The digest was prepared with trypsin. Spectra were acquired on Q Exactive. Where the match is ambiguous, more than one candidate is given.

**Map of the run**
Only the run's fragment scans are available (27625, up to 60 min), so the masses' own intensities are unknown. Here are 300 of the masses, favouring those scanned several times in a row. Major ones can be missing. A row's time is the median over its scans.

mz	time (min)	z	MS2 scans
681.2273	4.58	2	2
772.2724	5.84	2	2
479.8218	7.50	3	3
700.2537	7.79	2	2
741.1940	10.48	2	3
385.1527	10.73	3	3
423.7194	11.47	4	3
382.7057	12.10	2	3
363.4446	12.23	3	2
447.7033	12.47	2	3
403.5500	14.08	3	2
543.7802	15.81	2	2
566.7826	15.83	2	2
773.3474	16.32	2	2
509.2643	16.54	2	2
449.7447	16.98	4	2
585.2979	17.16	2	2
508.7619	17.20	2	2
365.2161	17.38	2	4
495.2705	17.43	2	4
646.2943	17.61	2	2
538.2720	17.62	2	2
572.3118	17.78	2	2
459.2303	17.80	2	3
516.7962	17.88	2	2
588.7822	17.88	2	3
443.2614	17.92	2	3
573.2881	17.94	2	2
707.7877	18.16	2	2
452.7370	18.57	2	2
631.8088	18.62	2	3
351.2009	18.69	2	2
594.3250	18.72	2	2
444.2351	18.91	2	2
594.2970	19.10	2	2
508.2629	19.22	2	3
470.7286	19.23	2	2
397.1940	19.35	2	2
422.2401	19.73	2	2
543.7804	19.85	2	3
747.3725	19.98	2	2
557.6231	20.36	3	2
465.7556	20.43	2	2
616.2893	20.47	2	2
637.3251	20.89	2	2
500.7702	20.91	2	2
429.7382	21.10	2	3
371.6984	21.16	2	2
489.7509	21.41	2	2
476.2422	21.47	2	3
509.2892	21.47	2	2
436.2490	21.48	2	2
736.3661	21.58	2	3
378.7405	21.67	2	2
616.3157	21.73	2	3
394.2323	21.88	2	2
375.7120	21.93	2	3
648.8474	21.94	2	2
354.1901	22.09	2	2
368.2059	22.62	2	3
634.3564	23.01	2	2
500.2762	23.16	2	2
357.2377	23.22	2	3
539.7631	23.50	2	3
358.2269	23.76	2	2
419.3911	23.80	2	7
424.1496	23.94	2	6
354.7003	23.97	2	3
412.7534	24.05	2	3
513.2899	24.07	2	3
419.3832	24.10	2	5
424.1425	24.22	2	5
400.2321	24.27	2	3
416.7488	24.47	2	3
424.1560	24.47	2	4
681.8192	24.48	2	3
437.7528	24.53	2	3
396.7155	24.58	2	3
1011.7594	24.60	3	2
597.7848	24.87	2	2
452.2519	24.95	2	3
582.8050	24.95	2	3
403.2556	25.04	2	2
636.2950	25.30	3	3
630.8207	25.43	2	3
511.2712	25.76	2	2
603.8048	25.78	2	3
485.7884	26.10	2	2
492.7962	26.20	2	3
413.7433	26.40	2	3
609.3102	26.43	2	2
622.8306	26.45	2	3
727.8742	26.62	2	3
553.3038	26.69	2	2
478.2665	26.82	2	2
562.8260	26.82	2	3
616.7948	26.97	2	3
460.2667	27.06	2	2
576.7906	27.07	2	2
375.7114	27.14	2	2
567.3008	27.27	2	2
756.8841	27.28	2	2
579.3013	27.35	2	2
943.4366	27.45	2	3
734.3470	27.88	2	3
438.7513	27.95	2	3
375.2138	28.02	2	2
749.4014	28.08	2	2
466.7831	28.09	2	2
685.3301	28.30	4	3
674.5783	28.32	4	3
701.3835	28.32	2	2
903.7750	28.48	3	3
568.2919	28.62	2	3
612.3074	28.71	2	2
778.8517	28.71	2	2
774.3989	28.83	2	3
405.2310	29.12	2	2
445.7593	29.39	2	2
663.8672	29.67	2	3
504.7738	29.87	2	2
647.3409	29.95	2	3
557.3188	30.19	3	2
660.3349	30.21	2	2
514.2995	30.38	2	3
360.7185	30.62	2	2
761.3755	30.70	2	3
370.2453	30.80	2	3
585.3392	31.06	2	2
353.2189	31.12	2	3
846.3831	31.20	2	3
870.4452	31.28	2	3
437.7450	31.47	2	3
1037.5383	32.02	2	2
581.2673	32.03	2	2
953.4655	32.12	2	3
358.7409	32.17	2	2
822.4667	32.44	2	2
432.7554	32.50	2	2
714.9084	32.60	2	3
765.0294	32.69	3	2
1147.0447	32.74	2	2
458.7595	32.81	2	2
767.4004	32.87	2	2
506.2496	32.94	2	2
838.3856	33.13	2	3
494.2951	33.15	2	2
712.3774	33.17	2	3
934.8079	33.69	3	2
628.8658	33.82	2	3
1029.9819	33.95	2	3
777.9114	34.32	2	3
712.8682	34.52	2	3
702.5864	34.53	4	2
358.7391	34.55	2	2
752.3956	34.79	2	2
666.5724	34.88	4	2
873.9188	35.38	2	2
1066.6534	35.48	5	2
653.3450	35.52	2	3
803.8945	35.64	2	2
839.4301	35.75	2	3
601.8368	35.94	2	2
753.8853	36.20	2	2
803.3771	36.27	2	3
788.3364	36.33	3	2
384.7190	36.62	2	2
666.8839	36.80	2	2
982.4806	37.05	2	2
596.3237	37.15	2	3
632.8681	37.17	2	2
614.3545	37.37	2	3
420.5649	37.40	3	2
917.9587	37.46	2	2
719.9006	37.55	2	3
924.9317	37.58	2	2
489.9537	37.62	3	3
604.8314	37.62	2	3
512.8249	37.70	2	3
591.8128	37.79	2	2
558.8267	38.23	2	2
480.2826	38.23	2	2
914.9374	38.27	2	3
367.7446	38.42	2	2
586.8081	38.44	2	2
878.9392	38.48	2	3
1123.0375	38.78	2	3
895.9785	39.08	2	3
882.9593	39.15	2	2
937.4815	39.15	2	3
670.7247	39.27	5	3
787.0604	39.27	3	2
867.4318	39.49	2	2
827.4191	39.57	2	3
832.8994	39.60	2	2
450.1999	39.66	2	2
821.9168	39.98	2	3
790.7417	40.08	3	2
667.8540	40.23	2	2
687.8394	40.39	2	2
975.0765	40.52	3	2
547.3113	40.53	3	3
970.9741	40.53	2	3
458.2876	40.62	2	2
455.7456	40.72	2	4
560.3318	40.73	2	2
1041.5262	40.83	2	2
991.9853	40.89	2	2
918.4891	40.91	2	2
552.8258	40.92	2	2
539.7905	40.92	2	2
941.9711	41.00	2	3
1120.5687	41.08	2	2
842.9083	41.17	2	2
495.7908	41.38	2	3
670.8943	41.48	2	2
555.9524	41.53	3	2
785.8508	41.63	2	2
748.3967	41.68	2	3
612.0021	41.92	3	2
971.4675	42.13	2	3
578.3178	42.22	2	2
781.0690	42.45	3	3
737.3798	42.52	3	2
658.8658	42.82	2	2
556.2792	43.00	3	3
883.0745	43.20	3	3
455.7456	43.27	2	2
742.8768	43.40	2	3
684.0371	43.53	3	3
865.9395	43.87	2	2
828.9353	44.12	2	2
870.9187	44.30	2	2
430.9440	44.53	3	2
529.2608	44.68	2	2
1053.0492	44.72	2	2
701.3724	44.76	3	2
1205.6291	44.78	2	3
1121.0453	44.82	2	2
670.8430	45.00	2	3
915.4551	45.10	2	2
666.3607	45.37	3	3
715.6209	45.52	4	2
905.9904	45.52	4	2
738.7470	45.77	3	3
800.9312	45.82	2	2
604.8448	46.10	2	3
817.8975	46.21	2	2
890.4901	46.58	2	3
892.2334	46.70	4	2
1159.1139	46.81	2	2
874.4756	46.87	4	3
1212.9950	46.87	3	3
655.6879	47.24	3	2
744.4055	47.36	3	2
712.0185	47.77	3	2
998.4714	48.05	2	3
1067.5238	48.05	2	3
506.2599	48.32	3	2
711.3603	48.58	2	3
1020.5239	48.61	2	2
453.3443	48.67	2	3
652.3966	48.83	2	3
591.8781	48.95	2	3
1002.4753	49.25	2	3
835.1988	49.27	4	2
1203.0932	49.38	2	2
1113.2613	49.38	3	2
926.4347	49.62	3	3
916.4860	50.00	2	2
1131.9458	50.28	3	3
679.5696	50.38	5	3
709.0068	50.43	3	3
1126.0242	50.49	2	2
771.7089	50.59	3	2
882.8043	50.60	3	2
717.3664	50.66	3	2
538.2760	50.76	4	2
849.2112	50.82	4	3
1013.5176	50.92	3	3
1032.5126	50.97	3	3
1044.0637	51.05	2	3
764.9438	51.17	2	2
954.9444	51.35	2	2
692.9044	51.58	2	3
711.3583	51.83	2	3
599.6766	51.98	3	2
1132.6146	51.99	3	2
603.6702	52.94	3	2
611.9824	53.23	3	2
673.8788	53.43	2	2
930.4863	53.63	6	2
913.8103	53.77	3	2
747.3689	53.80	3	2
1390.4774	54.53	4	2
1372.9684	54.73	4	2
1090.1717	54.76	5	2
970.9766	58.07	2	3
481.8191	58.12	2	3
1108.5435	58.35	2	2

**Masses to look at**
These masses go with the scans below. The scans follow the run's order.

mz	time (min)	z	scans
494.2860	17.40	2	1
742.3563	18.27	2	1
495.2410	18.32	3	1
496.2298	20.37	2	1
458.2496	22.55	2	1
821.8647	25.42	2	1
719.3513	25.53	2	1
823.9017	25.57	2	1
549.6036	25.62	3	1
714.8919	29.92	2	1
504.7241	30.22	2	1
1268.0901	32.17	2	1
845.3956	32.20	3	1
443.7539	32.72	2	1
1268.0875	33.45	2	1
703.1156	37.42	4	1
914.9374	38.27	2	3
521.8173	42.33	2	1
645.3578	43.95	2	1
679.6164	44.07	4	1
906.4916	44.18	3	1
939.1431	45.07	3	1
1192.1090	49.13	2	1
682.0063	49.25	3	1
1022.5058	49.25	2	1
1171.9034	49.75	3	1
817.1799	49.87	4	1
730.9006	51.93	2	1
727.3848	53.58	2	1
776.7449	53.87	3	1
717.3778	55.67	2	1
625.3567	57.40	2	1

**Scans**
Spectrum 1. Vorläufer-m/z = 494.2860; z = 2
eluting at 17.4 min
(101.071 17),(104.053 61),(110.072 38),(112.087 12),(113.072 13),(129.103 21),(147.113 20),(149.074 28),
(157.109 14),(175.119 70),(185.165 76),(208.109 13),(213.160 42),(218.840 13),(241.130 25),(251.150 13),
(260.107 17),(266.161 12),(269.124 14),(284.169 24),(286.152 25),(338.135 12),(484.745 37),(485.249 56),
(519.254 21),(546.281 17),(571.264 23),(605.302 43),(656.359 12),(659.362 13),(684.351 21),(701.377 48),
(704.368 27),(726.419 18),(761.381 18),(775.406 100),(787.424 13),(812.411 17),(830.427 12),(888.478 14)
Annotation: 775.406 y7, 185.165 a2, 175.119 y1, 605.302 y5, 213.160 b2, 704.368 y6, 286.152 y2-NH3, 101.071 Q immonium, 157.109 y1-H2O, 112.087 R-NH3 immonium
ID: VIAVSNTQR, secure, 99%

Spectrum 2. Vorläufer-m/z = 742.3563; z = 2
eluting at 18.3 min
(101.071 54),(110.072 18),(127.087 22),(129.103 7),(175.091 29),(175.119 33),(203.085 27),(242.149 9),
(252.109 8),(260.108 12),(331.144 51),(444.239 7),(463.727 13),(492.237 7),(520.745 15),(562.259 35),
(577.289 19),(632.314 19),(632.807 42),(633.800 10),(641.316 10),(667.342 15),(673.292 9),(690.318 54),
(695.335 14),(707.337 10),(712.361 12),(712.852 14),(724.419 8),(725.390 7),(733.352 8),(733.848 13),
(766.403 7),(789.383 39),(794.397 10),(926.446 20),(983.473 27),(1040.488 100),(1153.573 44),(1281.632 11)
Annotation: 1040.488 y10, 690.318 y6, 101.071 Q immonium, 331.144 b3, 1153.573 y11, 632.807 y12-NH3++, 789.383 y7, 562.259 y5, 175.119 y1, 175.091 a2, 203.085 b2, 983.473 y9, 926.446 y8, 577.289 y11++, 632.314 y12-H2O++, 110.072 H immonium, 520.745 y10++, 695.335 b7, 733.848 precursor-NH3++, 463.727 y8++, 260.108 internal MQ, 1281.632 y12, 641.316 y12++, 794.397 b8, 673.292 y6-NH3, 242.149 internal QL, 733.352 precursor-H2O++, 252.109 internal GGH, 492.237 y9++, 766.403 a8
ID: AMQLGGHVQGSNER, secure, 99%

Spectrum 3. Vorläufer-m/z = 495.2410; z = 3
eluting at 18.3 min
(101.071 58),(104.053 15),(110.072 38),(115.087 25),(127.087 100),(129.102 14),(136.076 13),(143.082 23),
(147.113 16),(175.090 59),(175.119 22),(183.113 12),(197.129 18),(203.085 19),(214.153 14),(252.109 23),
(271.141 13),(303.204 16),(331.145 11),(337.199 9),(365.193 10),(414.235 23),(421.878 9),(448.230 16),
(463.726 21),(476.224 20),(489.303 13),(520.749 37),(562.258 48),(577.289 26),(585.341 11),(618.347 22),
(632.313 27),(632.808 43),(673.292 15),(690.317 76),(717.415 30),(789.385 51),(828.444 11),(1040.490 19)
The same neutral mass as scan 2, at another charge and at about the same time. The peaks in common include scan 2's y1, y5, y6, y7, y8++, y10, y10++ and y11++.
Annotation: 690.317 y6, 175.090 a2, 101.071 Q immonium, 789.385 y7, 562.258 y5, 632.808 y12-NH3++, 110.072 H immonium, 520.749 y10++, 632.313 y12-H2O++, 577.289 y11++, 252.109 internal GGH, 175.119 y1, 463.726 y8++, 203.085 b2, 1040.490 y10, 104.053 M immonium, 673.292 y6-NH3, 331.145 b3, 365.193 internal HVQ
ID: AMQLGGHVQGSNER, secure, 99%

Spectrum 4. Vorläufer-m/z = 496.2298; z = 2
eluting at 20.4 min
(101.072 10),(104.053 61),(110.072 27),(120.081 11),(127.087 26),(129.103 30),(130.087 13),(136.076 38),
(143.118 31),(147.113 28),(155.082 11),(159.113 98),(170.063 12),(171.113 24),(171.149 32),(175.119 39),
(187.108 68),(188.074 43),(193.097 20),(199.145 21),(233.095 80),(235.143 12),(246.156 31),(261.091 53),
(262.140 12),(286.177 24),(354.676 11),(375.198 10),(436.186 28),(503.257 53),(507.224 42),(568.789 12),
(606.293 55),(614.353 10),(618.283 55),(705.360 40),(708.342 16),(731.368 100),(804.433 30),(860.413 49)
Annotation: 731.368 y6, 233.095 a2, 104.053 M immonium, 618.283 y5, 261.091 b2, 503.257 y4, 860.413 y7, 175.119 y1, 246.156 y2, 101.072 Q immonium, 375.198 y3
ID: MELDQEAR, secure, 99%

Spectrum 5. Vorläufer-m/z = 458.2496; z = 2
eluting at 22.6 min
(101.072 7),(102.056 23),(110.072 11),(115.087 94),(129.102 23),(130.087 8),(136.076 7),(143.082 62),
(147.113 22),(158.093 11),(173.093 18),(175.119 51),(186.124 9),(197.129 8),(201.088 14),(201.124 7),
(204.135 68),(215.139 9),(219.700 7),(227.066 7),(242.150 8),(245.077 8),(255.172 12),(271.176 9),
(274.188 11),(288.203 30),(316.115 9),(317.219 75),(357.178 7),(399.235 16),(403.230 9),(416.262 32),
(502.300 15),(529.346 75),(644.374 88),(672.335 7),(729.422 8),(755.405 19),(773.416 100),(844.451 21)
Annotation: 773.416 y6, 115.087 a2, 644.374 y5, 529.346 y4, 143.082 b2, 175.119 y1, 416.262 y3, 288.203 y2, 102.056 E immonium, 844.451 y7, 755.405 y6-H2O, 173.093 internal AE-CO, 399.235 y3-NH3, 201.088 internal AE, 158.093 y1-NH3, 271.176 y2-NH3, 316.115 internal AED, 245.077 internal ED, 242.150 internal LQ, 357.178 internal DLQ, 227.066 internal ED-H2O, 101.072 Q immonium
ID: AAEDLQLR, secure, 99%

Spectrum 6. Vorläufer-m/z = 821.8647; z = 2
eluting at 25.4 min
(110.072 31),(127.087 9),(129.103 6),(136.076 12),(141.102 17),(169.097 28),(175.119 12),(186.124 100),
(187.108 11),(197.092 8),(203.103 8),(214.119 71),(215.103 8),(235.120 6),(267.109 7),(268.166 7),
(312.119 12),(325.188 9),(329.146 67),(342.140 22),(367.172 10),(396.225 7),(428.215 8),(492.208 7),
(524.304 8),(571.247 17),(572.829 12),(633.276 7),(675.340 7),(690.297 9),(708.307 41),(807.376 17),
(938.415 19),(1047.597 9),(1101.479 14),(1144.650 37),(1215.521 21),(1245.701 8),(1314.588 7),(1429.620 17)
Annotation: 186.124 a2, 214.119 b2, 329.146 b3, 708.307 y6, 110.072 H immonium, 342.140 y3, 1215.521 y10, 938.415 y8, 807.376 y7, 1429.620 y12, 571.247 y5, 1101.479 y9, 312.119 b3-NH3, 136.076 Y immonium, 187.108 internal VD-CO, 367.172 internal HTQ, 690.297 y6-H2O, 197.092 b2-NH3, 428.215 b4, 215.103 internal VD, 1314.588 y11, 267.109 internal HE, 492.208 internal DVNY
ID: NVDVNYMVHTQHEG, probable, 90%

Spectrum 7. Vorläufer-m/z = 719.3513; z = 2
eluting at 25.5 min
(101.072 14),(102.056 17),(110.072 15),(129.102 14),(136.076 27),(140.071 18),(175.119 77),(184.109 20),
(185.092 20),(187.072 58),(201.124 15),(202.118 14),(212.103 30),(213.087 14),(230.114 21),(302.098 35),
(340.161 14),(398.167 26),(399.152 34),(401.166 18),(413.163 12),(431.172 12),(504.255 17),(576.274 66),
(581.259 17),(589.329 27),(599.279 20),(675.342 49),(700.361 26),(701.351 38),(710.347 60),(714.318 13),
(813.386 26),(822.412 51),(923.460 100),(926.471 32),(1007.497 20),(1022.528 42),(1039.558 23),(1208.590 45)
Annotation: 923.460 y8, 175.119 y1, 576.274 y5, 710.347 precursor-H2O++, 187.072 internal GE, 822.412 y7, 675.342 y6, 1208.590 y11, 1022.528 y9, 399.152 b4-NH3, 212.103 b2-H2O, 398.167 b4-H2O, 230.114 b2, 102.056 E immonium, 201.124 internal VT, 202.118 a2, 101.072 a1, 213.087 b2-NH3
ID: QTGEVTFVGQTDR, secure, 99%

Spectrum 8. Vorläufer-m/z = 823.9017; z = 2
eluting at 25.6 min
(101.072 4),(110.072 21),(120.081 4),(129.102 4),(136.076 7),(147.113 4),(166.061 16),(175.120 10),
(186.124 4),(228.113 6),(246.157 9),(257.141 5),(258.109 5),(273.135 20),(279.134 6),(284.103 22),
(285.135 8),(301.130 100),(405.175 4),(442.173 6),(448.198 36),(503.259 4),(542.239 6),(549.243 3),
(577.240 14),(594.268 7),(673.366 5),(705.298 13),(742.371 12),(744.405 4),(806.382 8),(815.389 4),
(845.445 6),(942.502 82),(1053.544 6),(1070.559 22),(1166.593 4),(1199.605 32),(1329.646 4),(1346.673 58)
Annotation: 301.130 b2, 942.502 y9, 1346.673 y12, 448.198 b3, 1199.605 y11, 1070.559 y10, 110.072 H immonium, 273.135 a2, 577.240 b4, 705.298 b5, 742.371 y13++, 175.120 y1, 246.157 y2, 285.135 internal HF, 136.076 Y immonium, 1053.544 y10-NH3, 845.445 y8, 542.239 internal HFEQ, 257.141 internal HF-CO, 258.109 internal EQ, 673.366 y6, 120.081 F immonium, 503.259 y4, 405.175 internal FEQ, 744.405 y7, 1329.646 y12-NH3, 101.072 Q immonium, 815.389 precursor-NH3++, 549.243 a4
ID: YHFEQPTAAVQEAR, secure, 99%

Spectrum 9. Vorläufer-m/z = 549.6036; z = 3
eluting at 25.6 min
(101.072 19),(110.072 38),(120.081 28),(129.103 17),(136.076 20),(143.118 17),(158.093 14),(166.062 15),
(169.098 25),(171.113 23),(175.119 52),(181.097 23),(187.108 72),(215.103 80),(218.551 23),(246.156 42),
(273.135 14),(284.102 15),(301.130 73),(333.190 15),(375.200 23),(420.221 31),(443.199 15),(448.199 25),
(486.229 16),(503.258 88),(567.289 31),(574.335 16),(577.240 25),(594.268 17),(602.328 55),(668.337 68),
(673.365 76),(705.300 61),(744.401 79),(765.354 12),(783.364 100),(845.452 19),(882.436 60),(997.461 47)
The same neutral mass as scan 8, in a different charge state and at about the same time. The peaks in common include scan 8's b4, b5, y1, y2, y4, y6, y7 and y8.
Annotation: 503.258 y4, 744.401 y7, 673.365 y6, 301.130 b2, 705.300 b5, 602.328 y5, 175.119 y1, 246.156 y2, 110.072 H immonium, 120.081 F immonium, 448.199 b3, 577.240 b4, 375.200 y3, 171.113 internal AV, 136.076 Y immonium, 845.452 y8, 101.072 Q immonium, 143.118 internal AV-CO, 486.229 y4-NH3, 443.199 b7-H2O++, 158.093 y1-NH3, 273.135 a2
ID: YHFEQPTAAVQEAR, secure, 99%

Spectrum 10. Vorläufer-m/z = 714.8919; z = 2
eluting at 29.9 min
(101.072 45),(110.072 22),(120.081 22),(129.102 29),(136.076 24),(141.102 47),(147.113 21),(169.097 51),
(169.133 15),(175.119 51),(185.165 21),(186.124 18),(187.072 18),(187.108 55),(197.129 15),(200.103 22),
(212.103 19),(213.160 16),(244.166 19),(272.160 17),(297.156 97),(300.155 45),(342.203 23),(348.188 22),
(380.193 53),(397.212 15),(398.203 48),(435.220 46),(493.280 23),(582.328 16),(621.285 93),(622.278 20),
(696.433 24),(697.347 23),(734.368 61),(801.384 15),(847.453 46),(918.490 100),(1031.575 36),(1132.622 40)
Annotation: 918.490 y10, 297.156 b3, 621.285 y7, 734.368 y8, 187.108 y2-NH3, 380.193 b4-H2O, 169.097 b2, 398.203 b4, 141.102 a2, 435.220 y5, 847.453 y9, 300.155 internal IGE, 101.072 Q immonium, 1132.622 y12, 1031.575 y11, 129.102 y1-H2O, 493.280 b5-H2O, 200.103 internal AQ, 348.188 y4, 147.113 y1, 186.124 y2-H2O, 187.072 internal GE, 582.328 b6
ID: PAQTIALIGESGSGK, secure, 99%

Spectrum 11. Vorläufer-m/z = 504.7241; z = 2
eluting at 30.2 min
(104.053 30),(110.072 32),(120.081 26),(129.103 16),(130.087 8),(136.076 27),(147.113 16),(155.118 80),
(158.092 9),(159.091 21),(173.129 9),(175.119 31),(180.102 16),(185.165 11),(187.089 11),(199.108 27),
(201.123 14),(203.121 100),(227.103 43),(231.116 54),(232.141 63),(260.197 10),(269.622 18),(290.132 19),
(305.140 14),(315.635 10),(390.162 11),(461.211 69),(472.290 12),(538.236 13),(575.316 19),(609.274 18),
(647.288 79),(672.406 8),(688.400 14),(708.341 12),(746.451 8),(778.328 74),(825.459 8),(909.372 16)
Annotation: 203.121 a2, 647.288 y6, 778.328 y7, 461.211 y5, 232.141 y2, 231.116 b2, 175.119 y1, 104.053 M immonium, 159.091 W immonium, 909.372 y8, 315.635 y6-NH3++, 158.092 y1-NH3
ID: VMMWGGDGR, secure, 99%

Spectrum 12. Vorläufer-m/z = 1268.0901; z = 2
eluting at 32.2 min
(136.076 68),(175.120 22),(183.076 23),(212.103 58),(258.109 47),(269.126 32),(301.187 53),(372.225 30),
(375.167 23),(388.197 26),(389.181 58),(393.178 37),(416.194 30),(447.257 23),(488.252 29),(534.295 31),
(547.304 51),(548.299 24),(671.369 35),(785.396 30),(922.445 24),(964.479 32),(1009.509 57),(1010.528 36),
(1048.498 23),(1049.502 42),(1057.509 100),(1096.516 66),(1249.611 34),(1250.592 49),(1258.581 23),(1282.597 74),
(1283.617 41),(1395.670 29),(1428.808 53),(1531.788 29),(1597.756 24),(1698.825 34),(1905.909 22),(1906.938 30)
Annotation: 1057.509 y19++, 1282.597 y11, 136.076 Y immonium, 1096.516 y10, 389.181 internal AGYP, 258.109 b3, 1698.825 y15, 269.126 internal PNG, 534.295 y5, 416.194 internal PNGF, 785.396 y7, 1395.670 y12, 488.252 internal TLWS, 922.445 y8, 1258.581 precursor-H2O++, 183.076 b2-H2O, 375.167 internal YPN, 447.257 y4, 1048.498 y19-H2O++
ID: EAGYPNGFTTTLWSSHNHSTAQK with an M+1 precursor, secure, 98%

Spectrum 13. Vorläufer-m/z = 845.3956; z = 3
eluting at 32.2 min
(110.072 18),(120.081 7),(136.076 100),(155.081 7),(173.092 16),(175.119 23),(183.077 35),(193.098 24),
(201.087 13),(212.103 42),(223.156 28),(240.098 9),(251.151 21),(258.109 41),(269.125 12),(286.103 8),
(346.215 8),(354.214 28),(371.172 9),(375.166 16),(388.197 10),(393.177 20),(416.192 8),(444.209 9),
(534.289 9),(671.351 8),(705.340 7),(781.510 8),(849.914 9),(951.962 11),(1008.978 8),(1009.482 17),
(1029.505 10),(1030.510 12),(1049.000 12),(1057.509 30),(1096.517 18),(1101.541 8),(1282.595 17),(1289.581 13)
Annotation: 136.076 Y immonium, 212.103 internal PN, 258.109 b3, 183.077 b2-H2O, 1057.509 y19++, 110.072 H immonium, 1096.517 y10, 1282.595 y11, 1009.482 y9, 173.092 a2, 375.166 internal YPN, 201.087 b2, 1049.000 y19-NH3++, 269.125 internal PNG, 951.962 y17++, 240.098 b3-H2O, 534.289 y5, 849.914 y15++, 671.351 y6, 1008.978 y18++, 416.192 internal PNGF, 120.081 F immonium
ID: EAGYPNGFTTTLWSSHNHSTAQK, secure, 99%

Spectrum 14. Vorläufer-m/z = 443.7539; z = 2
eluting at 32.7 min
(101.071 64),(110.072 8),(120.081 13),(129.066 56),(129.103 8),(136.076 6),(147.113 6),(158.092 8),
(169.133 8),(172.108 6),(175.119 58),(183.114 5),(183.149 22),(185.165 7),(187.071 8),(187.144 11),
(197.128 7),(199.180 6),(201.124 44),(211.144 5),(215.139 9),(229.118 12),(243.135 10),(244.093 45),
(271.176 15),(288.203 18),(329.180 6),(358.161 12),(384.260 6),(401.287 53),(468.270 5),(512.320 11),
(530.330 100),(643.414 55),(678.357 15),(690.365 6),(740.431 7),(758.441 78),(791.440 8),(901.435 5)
Annotation: 530.330 y4, 758.441 y6, 101.071 a2, 175.119 y1, 129.066 b2, 643.414 y5, 401.287 y3, 244.093 b3, 201.124 internal DL-CO, 288.203 y2, 271.176 y2-NH3, 229.118 internal DL, 358.161 internal DLE, 512.320 y4-H2O, 243.135 internal LE, 215.139 internal LE-CO, 187.071 internal AD, 158.092 y1-NH3, 740.431 y6-H2O, 384.260 y3-NH3
ID: GADLELLR, secure, 99%

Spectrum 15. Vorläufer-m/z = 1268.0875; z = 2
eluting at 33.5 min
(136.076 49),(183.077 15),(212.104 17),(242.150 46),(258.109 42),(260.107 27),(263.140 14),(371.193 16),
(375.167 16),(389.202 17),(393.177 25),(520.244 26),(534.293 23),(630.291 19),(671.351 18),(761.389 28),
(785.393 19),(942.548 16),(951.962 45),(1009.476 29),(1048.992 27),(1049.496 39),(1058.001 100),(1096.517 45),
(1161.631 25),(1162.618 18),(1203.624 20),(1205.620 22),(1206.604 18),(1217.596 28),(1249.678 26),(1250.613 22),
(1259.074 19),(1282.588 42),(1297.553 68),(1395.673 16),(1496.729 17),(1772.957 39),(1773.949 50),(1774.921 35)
Against scan 13, this peptide measures about 1.00 Da heavier. Shared peaks include scan 13's b3, y5, y6, y9, y10, y11 and y17++. Shifted by that mass, divided by the ion's charge: that scan's y19++ to 1058.001.
Annotation: 1058.001 y19++, 136.076 Y immonium, 1096.517 y10, 951.962 y17++, 1282.588 y11, 258.109 b3, 1049.496 y19-NH3++, 1009.476 y9, 1048.992 y19-H2O++, 534.293 y5, 785.393 y7, 1259.074 precursor-H2O++, 671.351 y6, 1496.729 y13, 1395.673 y12, 183.077 b2-H2O
ID: EAGYPN[Deamidated]GFTTTLWSSHNHSTAQK, probable, 90%

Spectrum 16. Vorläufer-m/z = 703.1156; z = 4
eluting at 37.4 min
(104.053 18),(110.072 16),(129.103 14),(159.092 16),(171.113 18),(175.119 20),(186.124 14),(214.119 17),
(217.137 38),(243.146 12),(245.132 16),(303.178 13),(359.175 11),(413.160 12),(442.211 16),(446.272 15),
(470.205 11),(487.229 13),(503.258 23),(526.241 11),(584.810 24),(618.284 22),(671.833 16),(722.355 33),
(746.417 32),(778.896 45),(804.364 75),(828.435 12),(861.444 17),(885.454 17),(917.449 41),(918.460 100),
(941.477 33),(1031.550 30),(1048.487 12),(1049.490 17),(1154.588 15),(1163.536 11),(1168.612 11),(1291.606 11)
Annotation: 918.460 y10, 778.896 y15++, 217.137 a2, 722.355 y14++, 941.477 b8, 746.417 y8, 1031.550 y11, 584.810 y12++, 175.119 y1, 171.113 internal LG, 104.053 M immonium, 885.454 y17++, 861.444 y9, 214.119 internal VN, 671.833 y13++, 110.072 H immonium, 245.132 b2, 1154.588 b10, 446.272 y4, 186.124 internal VN-CO, 413.160 internal TC[Propionamide]H, 828.435 y16++, 243.146 internal NK, 359.175 b3, 1168.612 y12, 526.241 internal ITC[Propionamide]H
ID: MLNKPVEEVNVITC[Propionamide]HLGN[Deamidated]GGSVTAVR, secure, 99%

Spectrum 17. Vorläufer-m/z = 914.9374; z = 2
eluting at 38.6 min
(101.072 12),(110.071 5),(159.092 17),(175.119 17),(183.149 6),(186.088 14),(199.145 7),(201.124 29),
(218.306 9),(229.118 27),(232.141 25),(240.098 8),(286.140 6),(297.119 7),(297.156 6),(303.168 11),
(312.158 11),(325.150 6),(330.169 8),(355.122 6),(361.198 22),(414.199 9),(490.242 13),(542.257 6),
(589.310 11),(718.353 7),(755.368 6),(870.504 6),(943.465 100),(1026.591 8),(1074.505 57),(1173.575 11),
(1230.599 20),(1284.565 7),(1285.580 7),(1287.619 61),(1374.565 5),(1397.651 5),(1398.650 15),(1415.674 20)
Annotation: 943.465 y7, 1287.619 y11, 1074.505 y8, 201.124 a2, 229.118 b2, 361.198 y2, 1415.674 y12, 1230.599 y10, 175.119 y1, 159.092 W immonium, 1398.650 y12-NH3, 186.088 internal GQ, 490.242 y3, 101.072 Q immonium, 589.310 y4, 1173.575 y9, 414.199 b4, 718.353 y5, 286.140 b3, 755.368 b8, 542.257 b5
ID: DLGQQGGVMPQEVEWR, secure, 99%

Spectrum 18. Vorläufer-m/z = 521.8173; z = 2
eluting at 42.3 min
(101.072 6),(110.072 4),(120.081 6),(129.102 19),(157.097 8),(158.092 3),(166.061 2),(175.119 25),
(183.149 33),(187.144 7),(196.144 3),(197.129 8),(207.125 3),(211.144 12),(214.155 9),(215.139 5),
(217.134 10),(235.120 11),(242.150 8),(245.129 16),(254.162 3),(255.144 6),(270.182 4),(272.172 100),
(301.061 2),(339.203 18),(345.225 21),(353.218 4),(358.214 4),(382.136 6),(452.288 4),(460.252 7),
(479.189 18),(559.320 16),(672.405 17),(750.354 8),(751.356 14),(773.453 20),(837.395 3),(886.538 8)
Annotation: 175.119 y1, 345.225 y3, 773.453 y7, 129.102 a2, 672.405 y6, 559.320 y5, 886.538 y8, 157.097 b2, 460.252 y4, 353.218 b4-H2O, 270.182 b3, 158.092 y1-NH3
ID: GVLTLVDGIR, secure, 99%

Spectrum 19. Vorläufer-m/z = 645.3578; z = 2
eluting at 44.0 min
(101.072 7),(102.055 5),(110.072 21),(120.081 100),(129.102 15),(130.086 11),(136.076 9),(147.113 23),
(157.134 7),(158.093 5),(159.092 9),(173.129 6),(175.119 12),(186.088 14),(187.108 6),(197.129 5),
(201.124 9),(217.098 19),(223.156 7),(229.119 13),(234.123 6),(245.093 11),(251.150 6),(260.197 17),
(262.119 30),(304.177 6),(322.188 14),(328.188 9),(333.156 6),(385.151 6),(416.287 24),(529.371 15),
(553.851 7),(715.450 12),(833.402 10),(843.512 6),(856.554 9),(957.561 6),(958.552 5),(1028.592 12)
Annotation: 120.081 F immonium, 262.119 b2, 416.287 y4, 147.113 y1, 260.197 y2, 529.371 y5, 129.102 y1-H2O, 186.088 internal NA, 1028.592 y9, 715.450 y6, 130.086 y1-NH3, 245.093 b2-NH3, 159.092 W immonium, 101.072 Q immonium, 957.561 y8, 234.123 a2, 333.156 b3, 843.512 y7, 158.093 internal NA-CO
ID: FNANQWIGVIK, secure, 99%

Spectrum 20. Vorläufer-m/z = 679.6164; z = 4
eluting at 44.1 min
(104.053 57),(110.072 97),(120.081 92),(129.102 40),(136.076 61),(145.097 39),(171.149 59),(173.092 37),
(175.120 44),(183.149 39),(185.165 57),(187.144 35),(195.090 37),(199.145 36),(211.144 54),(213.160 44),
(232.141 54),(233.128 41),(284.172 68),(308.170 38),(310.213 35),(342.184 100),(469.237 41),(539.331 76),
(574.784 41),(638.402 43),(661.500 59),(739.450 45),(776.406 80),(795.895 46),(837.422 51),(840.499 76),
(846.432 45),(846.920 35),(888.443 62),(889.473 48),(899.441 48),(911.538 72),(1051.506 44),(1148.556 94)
Annotation: 342.184 b3, 110.072 H immonium, 539.331 y5, 840.499 y8, 911.538 y9, 284.172 y2, 104.053 M immonium, 837.422 b16-H2O++, 795.895 b15++, 739.450 y7, 846.432 b16++, 638.402 y6, 129.102 y1-H2O, 310.213 internal PLV
ID: MPLVEVIPHAGTSEETIATTVALAHK, probable, 90%

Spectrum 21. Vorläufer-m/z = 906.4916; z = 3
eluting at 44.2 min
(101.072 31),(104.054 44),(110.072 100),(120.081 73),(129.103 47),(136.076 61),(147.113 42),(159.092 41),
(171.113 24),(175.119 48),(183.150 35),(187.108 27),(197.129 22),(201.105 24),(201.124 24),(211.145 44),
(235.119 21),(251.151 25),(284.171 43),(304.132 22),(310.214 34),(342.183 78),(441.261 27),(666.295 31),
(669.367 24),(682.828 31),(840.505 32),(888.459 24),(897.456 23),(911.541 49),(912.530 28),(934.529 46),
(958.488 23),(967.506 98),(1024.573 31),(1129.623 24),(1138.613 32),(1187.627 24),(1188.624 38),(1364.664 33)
Annotation: 110.072 H immonium, 967.506 y19++, 342.183 b3, 911.541 y9, 129.103 y1-H2O, 104.054 M immonium, 284.171 y2, 147.113 y1, 310.214 internal PLV, 840.505 y8, 441.261 b4, 669.367 b6, 1187.627 y23++, 201.105 a2, 958.488 y19-H2O++
ID: MPLVEVIPHAGTSEETIATTVALAHK with an M+2 precursor, probable, 90%

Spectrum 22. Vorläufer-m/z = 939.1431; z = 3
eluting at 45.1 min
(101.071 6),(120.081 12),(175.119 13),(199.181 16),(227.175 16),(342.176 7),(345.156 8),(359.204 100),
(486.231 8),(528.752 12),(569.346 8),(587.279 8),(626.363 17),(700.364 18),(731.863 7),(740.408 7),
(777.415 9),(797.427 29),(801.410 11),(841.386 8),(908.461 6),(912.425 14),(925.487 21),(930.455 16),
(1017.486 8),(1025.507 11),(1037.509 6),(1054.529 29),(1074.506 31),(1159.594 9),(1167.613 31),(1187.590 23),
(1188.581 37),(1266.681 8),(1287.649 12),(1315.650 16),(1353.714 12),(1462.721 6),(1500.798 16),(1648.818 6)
Annotation: 359.204 y3, 1074.506 b10, 1167.613 y11, 1054.529 y10, 797.427 y8, 1187.590 b11, 925.487 y9, 700.364 b6, 626.363 y6, 930.455 b8, 1315.650 b12, 175.119 y1, 528.752 b10-H2O++, 120.081 F immonium, 1353.714 y13, 801.410 b7, 1159.594 a11, 569.346 y5, 1266.681 y12, 587.279 b5, 1017.486 b9, 486.231 b4, 740.408 y7, 731.863 b13++, 342.176 y3-NH3, 1648.818 b15, 1462.721 b13, 1037.509 y10-NH3, 101.071 Q immonium, 908.461 y9-NH3
ID: RDDVTLTESGLQFSVLEQGNGPIPSR, secure, 99%
Probable co-eluting peptide: YDANQVYLAAMYAETR [z=2] - 841.386 y7, 912.425 y8, 1025.507 y9, 1188.581 y10, 1287.649 y11

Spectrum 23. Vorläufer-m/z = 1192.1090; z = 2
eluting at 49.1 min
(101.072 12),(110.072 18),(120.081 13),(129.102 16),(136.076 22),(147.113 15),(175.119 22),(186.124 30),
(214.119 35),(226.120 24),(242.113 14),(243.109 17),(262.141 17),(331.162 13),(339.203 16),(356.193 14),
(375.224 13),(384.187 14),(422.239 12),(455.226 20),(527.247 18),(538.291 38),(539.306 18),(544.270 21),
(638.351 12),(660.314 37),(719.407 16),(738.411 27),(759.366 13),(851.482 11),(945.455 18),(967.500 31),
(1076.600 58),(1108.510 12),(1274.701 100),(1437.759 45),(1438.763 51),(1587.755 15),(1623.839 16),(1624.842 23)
Annotation: 1274.701 y11, 1076.600 y9, 1438.763 y12 M+1, 1437.759 y12, 538.291 y4, 214.119 b2, 186.124 a2, 738.411 y6, 226.120 internal PQ, 1624.842 y13 M+1, 136.076 Y immonium, 544.270 b6, 455.226 b5-H2O, 945.455 b9, 527.247 b6-NH3, 262.141 y2, 339.203 internal PQL, 1623.839 y13, 129.102 y1-H2O, 147.113 y1, 384.187 b4-H2O, 331.162 internal STAA, 759.366 b8, 375.224 y3, 101.072 Q immonium, 1108.510 b10, 638.351 internal PTPQLT, 851.482 y7
ID: NVSTAASQWYPTPQLTVYLDK with an M+1 precursor, secure, 99%

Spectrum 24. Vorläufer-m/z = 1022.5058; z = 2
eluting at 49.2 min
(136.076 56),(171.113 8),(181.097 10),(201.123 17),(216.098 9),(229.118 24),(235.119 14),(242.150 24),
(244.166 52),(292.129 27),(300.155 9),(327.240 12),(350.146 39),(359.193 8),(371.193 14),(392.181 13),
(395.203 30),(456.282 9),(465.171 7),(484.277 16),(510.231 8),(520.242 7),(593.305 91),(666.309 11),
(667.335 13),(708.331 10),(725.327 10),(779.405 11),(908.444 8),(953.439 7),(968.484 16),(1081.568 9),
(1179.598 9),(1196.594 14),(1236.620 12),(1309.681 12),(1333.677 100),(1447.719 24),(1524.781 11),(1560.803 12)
Annotation: 593.305 y5, 136.076 Y immonium, 244.166 y2, 350.146 internal DPH, 292.129 internal YQ, 229.118 b2, 201.123 a2, 968.484 y8, 1196.594 y10, 235.119 internal PH, 392.181 b3, 1309.681 y11, 1524.781 y13, 708.331 y6, 216.098 internal QS, 1081.568 y9, 908.444 y15++, 359.193 y3, 520.242 b4, 465.171 internal DPHD
ID: DLYQSQLDIFLDPHDPK, secure, 99%
Probable co-eluting peptide: LAGLELNPGGTLELGVDYGR [z=2] - 242.150 b3, 395.203 y3, 484.277 b5, 510.231 y4, 779.405 y7, 1179.598 y11, 1236.620 y12, 1333.677 y13, 1447.719 y14, 1560.803 y15

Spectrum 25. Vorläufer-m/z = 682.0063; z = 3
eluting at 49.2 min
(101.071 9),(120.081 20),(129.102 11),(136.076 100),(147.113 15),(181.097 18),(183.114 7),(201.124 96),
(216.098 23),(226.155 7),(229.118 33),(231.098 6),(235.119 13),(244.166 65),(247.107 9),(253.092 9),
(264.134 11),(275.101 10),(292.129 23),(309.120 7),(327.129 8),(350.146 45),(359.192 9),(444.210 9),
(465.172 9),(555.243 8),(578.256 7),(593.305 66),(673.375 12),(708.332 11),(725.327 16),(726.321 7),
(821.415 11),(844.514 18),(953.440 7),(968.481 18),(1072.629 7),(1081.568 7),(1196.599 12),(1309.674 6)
The same neutral mass as scan 24, in a different charge state and at about the same time. Shared peaks include scan 24's y2, y3, y5, y6, y8, y9, y10 and y11.
Annotation: 136.076 Y immonium, 201.124 a2, 593.305 y5, 244.166 y2, 350.146 internal DPH, 229.118 b2, 292.129 internal YQ, 216.098 internal QS, 120.081 F immonium, 968.481 y8, 147.113 y1, 235.119 internal PH, 1196.599 y10, 821.415 y7, 264.134 internal YQ-CO, 708.332 y6, 129.102 y1-H2O, 253.092 internal HD, 444.210 internal SQLD, 465.172 internal DPHD, 101.071 Q immonium, 359.192 y3, 226.155 y2-H2O, 1081.568 y9, 1309.674 y11
ID: DLYQSQLDIFLDPHDPK, secure, 99%

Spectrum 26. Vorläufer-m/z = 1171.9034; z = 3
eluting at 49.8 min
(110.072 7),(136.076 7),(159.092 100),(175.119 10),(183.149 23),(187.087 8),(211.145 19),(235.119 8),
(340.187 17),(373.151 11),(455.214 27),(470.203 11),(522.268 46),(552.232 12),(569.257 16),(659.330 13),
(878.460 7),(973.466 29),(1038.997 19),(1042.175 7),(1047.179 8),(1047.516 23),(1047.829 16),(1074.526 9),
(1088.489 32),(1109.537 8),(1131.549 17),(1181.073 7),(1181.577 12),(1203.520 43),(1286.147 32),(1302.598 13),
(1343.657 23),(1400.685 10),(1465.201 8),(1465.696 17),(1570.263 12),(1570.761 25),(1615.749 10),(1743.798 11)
Annotation: -
ID: unidentified

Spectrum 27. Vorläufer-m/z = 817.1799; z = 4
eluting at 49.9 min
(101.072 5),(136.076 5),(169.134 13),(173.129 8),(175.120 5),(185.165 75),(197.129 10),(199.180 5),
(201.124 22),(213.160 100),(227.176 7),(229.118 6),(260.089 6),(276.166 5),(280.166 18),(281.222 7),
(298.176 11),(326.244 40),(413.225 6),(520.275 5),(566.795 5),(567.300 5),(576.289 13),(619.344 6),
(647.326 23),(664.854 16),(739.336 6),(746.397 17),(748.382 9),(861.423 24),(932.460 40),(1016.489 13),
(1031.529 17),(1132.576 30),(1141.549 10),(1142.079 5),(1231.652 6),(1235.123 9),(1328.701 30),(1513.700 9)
Annotation: 213.160 b2, 185.165 a2, 326.244 b3, 932.460 y8, 1328.701 y12, 1132.576 y10, 861.423 y7, 647.326 y5, 201.124 internal SL, 280.166 internal PVT-H2O, 1031.529 y9, 746.397 y6, 664.854 y12++, 576.289 y4, 169.134 internal PV-CO, 298.176 internal PVT, 197.129 internal PV, 1235.123 y23++, 173.129 internal SL-CO, 227.176 internal LL, 413.225 y3, 260.089 internal GDS, 1231.652 y11, 199.180 internal LL-CO, 136.076 Y immonium, 567.300 y10++ M+1, 566.795 y10++, 276.166 y2, 175.120 y1, 101.072 Q immonium
ID: VLLVGDSLGMTLQGHDSTLPVTVADVAYHTR, secure, 99%

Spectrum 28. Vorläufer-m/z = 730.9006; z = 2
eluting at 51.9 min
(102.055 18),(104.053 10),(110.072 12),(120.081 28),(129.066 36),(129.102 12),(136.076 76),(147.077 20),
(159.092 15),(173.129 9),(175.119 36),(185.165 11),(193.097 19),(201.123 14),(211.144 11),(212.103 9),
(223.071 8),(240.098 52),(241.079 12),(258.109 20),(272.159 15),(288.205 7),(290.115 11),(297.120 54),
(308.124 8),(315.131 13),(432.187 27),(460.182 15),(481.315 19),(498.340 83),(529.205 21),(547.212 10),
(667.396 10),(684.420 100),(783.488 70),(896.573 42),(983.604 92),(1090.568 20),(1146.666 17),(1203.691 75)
Annotation: 684.420 y5, 983.604 y8, 498.340 y4, 136.076 Y immonium, 1203.691 y10, 783.488 y6, 297.120 b3-H2O, 240.098 b2-H2O, 896.573 y7, 175.119 y1, 258.109 b2, 481.315 y4-NH3, 102.055 a1, 1146.666 y9, 159.092 W immonium, 460.182 b4-H2O, 201.123 internal SL, 315.131 b3, 241.079 b2-NH3, 211.144 internal PI, 290.115 internal GYS-H2O, 547.212 b5-H2O, 667.396 y5-NH3, 173.129 internal SL-CO, 308.124 internal GYS, 288.205 y2
ID: EQGYSLVWPIIR, secure, 99%

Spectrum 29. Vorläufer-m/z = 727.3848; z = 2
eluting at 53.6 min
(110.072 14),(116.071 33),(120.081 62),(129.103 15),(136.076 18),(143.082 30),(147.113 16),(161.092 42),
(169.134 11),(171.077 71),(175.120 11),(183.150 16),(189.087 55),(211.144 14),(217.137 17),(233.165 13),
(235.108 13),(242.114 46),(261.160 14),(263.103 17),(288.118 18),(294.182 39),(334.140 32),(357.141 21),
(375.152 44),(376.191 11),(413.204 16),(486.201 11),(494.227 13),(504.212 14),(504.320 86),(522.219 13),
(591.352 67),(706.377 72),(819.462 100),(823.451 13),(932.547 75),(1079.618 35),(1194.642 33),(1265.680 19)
Annotation: 819.462 y7, 504.320 y4, 932.547 y8, 706.377 y6, 171.077 b2-H2O, 591.352 y5, 120.081 F immonium, 189.087 b2, 242.114 b3-H2O, 375.152 b4, 161.092 a2, 294.182 y2, 1079.618 y9, 1194.642 y10, 334.140 internal ADF, 357.141 b4-H2O, 1265.680 y11, 288.118 internal TAD, 263.103 internal DF, 413.204 internal IDSP, 147.113 y1, 183.150 internal PL-CO, 129.103 y1-H2O, 261.160 internal FL, 504.212 b5-H2O, 211.144 internal PL, 235.108 internal DF-CO, 494.227 a5, 522.219 b5, 233.165 internal FL-CO
ID: STADFLIDSPLFK, secure, 99%

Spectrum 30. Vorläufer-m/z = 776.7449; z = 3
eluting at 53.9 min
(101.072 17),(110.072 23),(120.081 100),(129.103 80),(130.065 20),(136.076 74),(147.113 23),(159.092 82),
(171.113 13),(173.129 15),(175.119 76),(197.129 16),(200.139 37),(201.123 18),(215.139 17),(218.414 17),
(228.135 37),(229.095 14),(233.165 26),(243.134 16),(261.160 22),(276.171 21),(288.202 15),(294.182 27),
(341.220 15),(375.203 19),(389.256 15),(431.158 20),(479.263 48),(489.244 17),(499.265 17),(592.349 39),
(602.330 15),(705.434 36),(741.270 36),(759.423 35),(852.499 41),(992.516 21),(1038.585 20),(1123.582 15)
Annotation: 120.081 F immonium, 159.092 W immonium, 129.103 y1-H2O, 479.263 y4, 852.499 y7, 592.349 y5, 705.434 y6, 294.182 y2, 147.113 y1, 276.171 b2, 1038.585 y8, 101.072 Q immonium, 389.256 b3
ID: FKLPENNTSTSAWFLLGQFK, probable, 90%

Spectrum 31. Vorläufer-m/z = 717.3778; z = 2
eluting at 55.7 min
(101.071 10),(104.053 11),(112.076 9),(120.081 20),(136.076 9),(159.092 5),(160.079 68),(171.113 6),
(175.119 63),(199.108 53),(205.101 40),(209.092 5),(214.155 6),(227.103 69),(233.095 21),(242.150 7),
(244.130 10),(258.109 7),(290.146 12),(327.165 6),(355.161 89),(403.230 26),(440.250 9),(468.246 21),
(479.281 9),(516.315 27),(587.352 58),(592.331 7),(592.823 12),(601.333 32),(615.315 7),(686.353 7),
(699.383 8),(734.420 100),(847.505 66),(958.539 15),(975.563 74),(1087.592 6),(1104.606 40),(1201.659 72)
Annotation: 734.420 y6, 355.161 internal PEQ, 975.563 y8, 1201.659 y10, 227.103 internal PE, 847.505 y7, 175.119 y1, 587.352 y5, 199.108 internal TP, 1104.606 y9, 205.101 a2, 601.333 y10++, 516.315 y4, 403.230 y3, 233.095 b2, 468.246 internal PEQL, 120.081 F immonium, 958.539 y8-NH3, 290.146 y2, 592.823 y10-NH3++, 104.053 M immonium, 101.071 Q immonium, 479.281 y8-H2O++, 686.353 internal PEQLFA, 258.109 internal EQ, 615.315 internal PEQLF, 592.331 y10-H2O++, 242.150 internal QL, 171.113 internal TP-CO, 214.155 internal QL-CO, 209.092 internal PE-H2O
ID: MTPEQLFAILDR, secure, 99%

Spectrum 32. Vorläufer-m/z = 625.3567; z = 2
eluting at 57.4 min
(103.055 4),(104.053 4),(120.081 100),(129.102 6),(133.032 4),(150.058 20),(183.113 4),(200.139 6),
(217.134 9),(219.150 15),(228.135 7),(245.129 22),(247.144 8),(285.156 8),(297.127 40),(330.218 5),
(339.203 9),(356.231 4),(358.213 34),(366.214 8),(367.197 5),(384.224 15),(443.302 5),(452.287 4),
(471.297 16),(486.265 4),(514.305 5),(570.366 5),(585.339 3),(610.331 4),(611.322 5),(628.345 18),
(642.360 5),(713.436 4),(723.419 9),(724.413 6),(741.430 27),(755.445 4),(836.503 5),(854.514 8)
Annotation: 120.081 F immonium, 297.127 y2, 358.213 internal PFI, 741.430 b7, 245.129 internal PF, 150.058 y1, 628.345 b6, 471.297 internal PFII, 384.224 b4, 219.150 internal VF-CO, 723.419 b7-H2O, 217.134 internal PF-CO, 285.156 b3, 247.144 internal VF, 854.514 b8, 366.214 b4-H2O, 228.135 b2, 200.139 a2, 570.366 internal PFIIV, 367.197 b4-NH3, 836.503 b8-H2O, 611.322 b6-NH3, 610.331 b6-H2O, 713.436 a7, 104.053 M immonium, 356.231 a4
ID: QVGVPFIIVFM, secure, 99%

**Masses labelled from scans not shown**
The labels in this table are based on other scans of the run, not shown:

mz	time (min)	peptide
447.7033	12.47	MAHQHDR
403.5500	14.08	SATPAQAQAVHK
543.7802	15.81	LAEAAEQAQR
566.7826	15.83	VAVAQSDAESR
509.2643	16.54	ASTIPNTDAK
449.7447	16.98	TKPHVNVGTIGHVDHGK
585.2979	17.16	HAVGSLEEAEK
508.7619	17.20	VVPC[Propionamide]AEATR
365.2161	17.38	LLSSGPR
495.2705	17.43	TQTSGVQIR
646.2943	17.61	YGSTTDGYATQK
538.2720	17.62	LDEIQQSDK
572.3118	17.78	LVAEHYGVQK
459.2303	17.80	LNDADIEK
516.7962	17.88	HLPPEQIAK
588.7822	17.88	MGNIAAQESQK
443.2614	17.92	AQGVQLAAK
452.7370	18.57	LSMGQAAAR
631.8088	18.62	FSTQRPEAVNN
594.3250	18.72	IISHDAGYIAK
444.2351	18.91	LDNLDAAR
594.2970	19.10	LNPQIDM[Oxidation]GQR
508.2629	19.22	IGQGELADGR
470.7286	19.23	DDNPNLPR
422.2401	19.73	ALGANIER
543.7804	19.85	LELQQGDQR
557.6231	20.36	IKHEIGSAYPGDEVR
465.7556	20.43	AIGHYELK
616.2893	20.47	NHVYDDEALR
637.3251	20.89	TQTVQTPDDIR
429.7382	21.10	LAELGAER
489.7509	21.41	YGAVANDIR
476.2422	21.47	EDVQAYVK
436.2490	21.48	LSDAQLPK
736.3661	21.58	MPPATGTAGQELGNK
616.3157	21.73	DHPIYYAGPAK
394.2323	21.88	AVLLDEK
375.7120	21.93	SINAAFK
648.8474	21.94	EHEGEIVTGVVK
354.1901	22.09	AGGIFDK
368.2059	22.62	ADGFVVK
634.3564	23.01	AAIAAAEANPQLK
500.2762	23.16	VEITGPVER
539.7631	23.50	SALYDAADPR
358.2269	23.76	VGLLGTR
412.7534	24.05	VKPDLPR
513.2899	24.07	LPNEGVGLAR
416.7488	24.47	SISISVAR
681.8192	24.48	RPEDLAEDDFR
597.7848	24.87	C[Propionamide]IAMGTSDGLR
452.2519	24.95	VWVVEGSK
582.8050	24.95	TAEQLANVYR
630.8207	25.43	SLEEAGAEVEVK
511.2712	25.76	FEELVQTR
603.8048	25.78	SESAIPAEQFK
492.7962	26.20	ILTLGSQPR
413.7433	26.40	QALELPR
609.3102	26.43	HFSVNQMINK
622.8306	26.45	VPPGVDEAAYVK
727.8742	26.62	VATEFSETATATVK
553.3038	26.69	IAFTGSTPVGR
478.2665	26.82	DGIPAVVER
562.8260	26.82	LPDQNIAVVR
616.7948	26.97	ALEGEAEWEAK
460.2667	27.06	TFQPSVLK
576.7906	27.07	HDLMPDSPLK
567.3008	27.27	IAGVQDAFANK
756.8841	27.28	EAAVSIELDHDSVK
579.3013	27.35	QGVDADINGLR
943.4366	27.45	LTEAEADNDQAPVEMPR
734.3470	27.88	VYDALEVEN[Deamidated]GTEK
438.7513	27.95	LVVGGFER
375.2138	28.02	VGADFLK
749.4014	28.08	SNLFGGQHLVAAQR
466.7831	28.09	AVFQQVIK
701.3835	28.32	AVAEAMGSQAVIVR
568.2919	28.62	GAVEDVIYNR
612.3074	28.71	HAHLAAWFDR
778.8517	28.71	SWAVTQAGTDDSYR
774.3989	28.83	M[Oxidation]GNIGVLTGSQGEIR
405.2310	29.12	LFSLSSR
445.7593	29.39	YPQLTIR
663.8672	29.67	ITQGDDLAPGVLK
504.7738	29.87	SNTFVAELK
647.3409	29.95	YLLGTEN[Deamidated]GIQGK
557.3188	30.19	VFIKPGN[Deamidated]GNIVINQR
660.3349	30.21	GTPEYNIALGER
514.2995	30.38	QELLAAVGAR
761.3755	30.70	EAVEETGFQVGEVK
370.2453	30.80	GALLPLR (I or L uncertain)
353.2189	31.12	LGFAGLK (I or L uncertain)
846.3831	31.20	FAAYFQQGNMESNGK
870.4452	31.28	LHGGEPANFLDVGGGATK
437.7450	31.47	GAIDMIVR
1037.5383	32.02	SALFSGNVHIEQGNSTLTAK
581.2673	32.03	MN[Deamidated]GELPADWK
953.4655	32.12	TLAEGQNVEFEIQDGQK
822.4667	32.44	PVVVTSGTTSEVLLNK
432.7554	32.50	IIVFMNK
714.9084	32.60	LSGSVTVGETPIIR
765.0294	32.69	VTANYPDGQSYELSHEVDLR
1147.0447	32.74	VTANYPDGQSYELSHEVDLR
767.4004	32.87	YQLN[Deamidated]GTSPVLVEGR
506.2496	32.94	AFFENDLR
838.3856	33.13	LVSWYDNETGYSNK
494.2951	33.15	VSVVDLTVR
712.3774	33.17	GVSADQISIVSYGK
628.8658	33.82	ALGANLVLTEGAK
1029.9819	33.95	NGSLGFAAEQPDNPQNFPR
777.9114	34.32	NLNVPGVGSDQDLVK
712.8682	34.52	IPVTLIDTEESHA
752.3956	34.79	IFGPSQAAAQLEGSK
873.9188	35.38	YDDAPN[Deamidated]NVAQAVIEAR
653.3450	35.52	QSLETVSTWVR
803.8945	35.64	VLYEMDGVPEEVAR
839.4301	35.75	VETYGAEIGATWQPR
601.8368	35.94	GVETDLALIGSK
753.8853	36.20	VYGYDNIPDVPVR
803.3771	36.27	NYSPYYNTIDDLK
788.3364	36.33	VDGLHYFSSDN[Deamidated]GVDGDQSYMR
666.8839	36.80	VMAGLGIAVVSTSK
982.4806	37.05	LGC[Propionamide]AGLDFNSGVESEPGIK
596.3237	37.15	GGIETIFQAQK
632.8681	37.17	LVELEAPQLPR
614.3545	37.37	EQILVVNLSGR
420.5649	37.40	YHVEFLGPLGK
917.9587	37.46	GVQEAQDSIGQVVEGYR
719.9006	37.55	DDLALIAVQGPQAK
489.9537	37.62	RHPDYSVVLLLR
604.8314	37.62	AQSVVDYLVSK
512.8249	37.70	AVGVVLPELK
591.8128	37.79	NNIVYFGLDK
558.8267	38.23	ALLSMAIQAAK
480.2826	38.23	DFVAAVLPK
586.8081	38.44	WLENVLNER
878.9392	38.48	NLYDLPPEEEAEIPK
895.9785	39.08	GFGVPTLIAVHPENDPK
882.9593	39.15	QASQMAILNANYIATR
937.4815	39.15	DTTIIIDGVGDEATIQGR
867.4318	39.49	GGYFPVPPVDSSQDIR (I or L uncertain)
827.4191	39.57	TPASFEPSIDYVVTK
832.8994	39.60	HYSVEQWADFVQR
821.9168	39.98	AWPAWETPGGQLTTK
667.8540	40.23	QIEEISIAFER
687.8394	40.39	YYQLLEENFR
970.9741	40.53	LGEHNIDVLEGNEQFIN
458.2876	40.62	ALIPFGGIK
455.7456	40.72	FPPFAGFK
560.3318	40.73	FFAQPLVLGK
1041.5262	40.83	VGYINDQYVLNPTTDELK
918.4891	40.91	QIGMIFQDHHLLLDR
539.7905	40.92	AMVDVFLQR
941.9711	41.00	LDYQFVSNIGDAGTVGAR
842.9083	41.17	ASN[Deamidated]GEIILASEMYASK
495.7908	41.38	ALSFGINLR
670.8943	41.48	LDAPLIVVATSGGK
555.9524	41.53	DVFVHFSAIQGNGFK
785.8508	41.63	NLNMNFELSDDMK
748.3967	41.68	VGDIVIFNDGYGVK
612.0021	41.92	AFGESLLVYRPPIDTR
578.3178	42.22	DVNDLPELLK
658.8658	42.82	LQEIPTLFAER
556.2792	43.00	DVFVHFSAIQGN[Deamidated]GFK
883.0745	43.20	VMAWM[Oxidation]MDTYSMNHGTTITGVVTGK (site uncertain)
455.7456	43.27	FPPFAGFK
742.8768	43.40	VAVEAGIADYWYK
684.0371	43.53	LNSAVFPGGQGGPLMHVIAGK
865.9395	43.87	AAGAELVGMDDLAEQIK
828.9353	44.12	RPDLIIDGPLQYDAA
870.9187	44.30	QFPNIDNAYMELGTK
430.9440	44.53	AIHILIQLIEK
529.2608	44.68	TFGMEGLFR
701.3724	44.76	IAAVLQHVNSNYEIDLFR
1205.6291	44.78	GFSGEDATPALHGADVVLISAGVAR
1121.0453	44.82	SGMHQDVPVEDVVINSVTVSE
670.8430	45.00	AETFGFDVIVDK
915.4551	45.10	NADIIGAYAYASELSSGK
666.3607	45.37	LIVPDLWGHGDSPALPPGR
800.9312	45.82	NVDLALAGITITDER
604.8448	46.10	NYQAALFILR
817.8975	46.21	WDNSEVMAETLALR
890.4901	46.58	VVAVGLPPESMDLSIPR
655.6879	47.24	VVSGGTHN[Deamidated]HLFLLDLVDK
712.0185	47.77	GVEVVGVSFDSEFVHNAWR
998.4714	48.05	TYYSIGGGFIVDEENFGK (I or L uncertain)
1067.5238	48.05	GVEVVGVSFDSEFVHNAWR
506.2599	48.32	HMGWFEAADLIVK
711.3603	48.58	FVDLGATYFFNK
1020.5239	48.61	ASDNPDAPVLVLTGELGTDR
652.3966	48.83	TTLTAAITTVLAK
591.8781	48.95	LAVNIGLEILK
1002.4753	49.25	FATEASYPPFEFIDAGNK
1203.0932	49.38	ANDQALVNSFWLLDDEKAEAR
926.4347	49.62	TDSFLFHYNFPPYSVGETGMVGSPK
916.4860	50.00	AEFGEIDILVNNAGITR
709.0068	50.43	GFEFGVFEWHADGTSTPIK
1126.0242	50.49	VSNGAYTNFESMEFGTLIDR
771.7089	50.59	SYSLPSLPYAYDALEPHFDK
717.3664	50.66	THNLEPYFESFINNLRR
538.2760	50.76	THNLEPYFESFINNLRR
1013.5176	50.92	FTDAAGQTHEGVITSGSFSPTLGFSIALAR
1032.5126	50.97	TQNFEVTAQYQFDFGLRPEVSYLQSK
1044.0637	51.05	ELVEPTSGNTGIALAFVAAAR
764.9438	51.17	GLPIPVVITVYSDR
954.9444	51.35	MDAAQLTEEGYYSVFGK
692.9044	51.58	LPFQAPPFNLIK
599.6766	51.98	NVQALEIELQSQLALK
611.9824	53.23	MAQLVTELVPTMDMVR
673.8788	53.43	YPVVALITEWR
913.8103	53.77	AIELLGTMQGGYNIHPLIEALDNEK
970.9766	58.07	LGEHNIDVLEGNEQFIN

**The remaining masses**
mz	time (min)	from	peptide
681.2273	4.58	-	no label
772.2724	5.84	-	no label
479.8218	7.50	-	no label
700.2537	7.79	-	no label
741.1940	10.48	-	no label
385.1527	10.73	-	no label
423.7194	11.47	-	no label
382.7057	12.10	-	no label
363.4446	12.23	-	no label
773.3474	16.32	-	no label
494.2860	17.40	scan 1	VIAVSNTQR
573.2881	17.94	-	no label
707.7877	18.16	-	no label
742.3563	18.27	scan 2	AMQLGGHVQGSNER
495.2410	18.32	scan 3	AMQLGGHVQGSNER
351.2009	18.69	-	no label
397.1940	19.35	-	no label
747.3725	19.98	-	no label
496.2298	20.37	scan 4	MELDQEAR
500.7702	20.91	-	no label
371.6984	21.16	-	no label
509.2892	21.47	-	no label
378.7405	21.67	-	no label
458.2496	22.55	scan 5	AAEDLQLR
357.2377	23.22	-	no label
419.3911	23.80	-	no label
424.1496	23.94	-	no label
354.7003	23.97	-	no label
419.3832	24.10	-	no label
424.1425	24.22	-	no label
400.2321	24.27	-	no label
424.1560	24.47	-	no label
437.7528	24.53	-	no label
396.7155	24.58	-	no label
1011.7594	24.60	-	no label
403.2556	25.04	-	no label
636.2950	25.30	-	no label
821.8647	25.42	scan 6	NVDVNYMVHTQHEG
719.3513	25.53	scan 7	QTGEVTFVGQTDR
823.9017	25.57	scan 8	YHFEQPTAAVQEAR
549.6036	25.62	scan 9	YHFEQPTAAVQEAR
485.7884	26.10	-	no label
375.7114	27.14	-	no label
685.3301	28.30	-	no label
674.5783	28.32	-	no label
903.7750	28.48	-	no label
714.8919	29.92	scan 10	PAQTIALIGESGSGK
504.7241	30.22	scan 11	VMMWGGDGR
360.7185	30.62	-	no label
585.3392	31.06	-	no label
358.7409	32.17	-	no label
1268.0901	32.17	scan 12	EAGYPNGFTTTLWSSHNHSTAQK with an M+1 precursor
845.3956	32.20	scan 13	EAGYPNGFTTTLWSSHNHSTAQK
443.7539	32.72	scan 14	GADLELLR
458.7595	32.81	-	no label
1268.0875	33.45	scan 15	EAGYPN[Deamidated]GFTTTLWSSHNHSTAQK
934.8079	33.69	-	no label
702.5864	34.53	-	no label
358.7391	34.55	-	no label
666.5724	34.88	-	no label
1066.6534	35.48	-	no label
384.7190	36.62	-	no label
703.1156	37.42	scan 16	MLNKPVEEVNVITC[Propionamide]HLGN[Deamidated]GGSVTAVR
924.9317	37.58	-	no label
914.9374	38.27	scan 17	DLGQQGGVMPQEVEWR
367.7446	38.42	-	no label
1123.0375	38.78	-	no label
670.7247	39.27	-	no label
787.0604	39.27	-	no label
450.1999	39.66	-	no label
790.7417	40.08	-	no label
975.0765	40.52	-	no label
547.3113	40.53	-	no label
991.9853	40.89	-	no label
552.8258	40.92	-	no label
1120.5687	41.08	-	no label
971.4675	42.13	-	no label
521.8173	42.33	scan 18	GVLTLVDGIR
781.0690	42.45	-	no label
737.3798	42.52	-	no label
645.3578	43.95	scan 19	FNANQWIGVIK
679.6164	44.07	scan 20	MPLVEVIPHAGTSEETIATTVALAHK
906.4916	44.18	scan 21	MPLVEVIPHAGTSEETIATTVALAHK with an M+2 precursor
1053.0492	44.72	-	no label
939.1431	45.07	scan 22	RDDVTLTESGLQFSVLEQGNGPIPSR
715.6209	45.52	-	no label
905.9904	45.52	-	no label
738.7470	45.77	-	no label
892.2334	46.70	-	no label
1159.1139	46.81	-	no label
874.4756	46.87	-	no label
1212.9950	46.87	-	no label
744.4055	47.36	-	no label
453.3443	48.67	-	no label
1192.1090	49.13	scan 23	NVSTAASQWYPTPQLTVYLDK with an M+1 precursor
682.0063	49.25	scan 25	DLYQSQLDIFLDPHDPK
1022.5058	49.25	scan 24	DLYQSQLDIFLDPHDPK
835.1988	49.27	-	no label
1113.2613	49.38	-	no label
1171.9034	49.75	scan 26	no label
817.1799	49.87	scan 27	VLLVGDSLGMTLQGHDSTLPVTVADVAYHTR
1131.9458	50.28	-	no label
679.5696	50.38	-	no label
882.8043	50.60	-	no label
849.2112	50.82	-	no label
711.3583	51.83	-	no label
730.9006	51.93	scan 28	EQGYSLVWPIIR
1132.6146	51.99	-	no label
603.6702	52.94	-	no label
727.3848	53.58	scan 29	STADFLIDSPLFK
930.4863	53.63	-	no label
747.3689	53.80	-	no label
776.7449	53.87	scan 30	FKLPENNTSTSAWFLLGQFK
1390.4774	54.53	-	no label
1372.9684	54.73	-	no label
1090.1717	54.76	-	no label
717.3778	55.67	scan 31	MTPEQLFAILDR
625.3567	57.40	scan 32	QVGVPFIIVFM
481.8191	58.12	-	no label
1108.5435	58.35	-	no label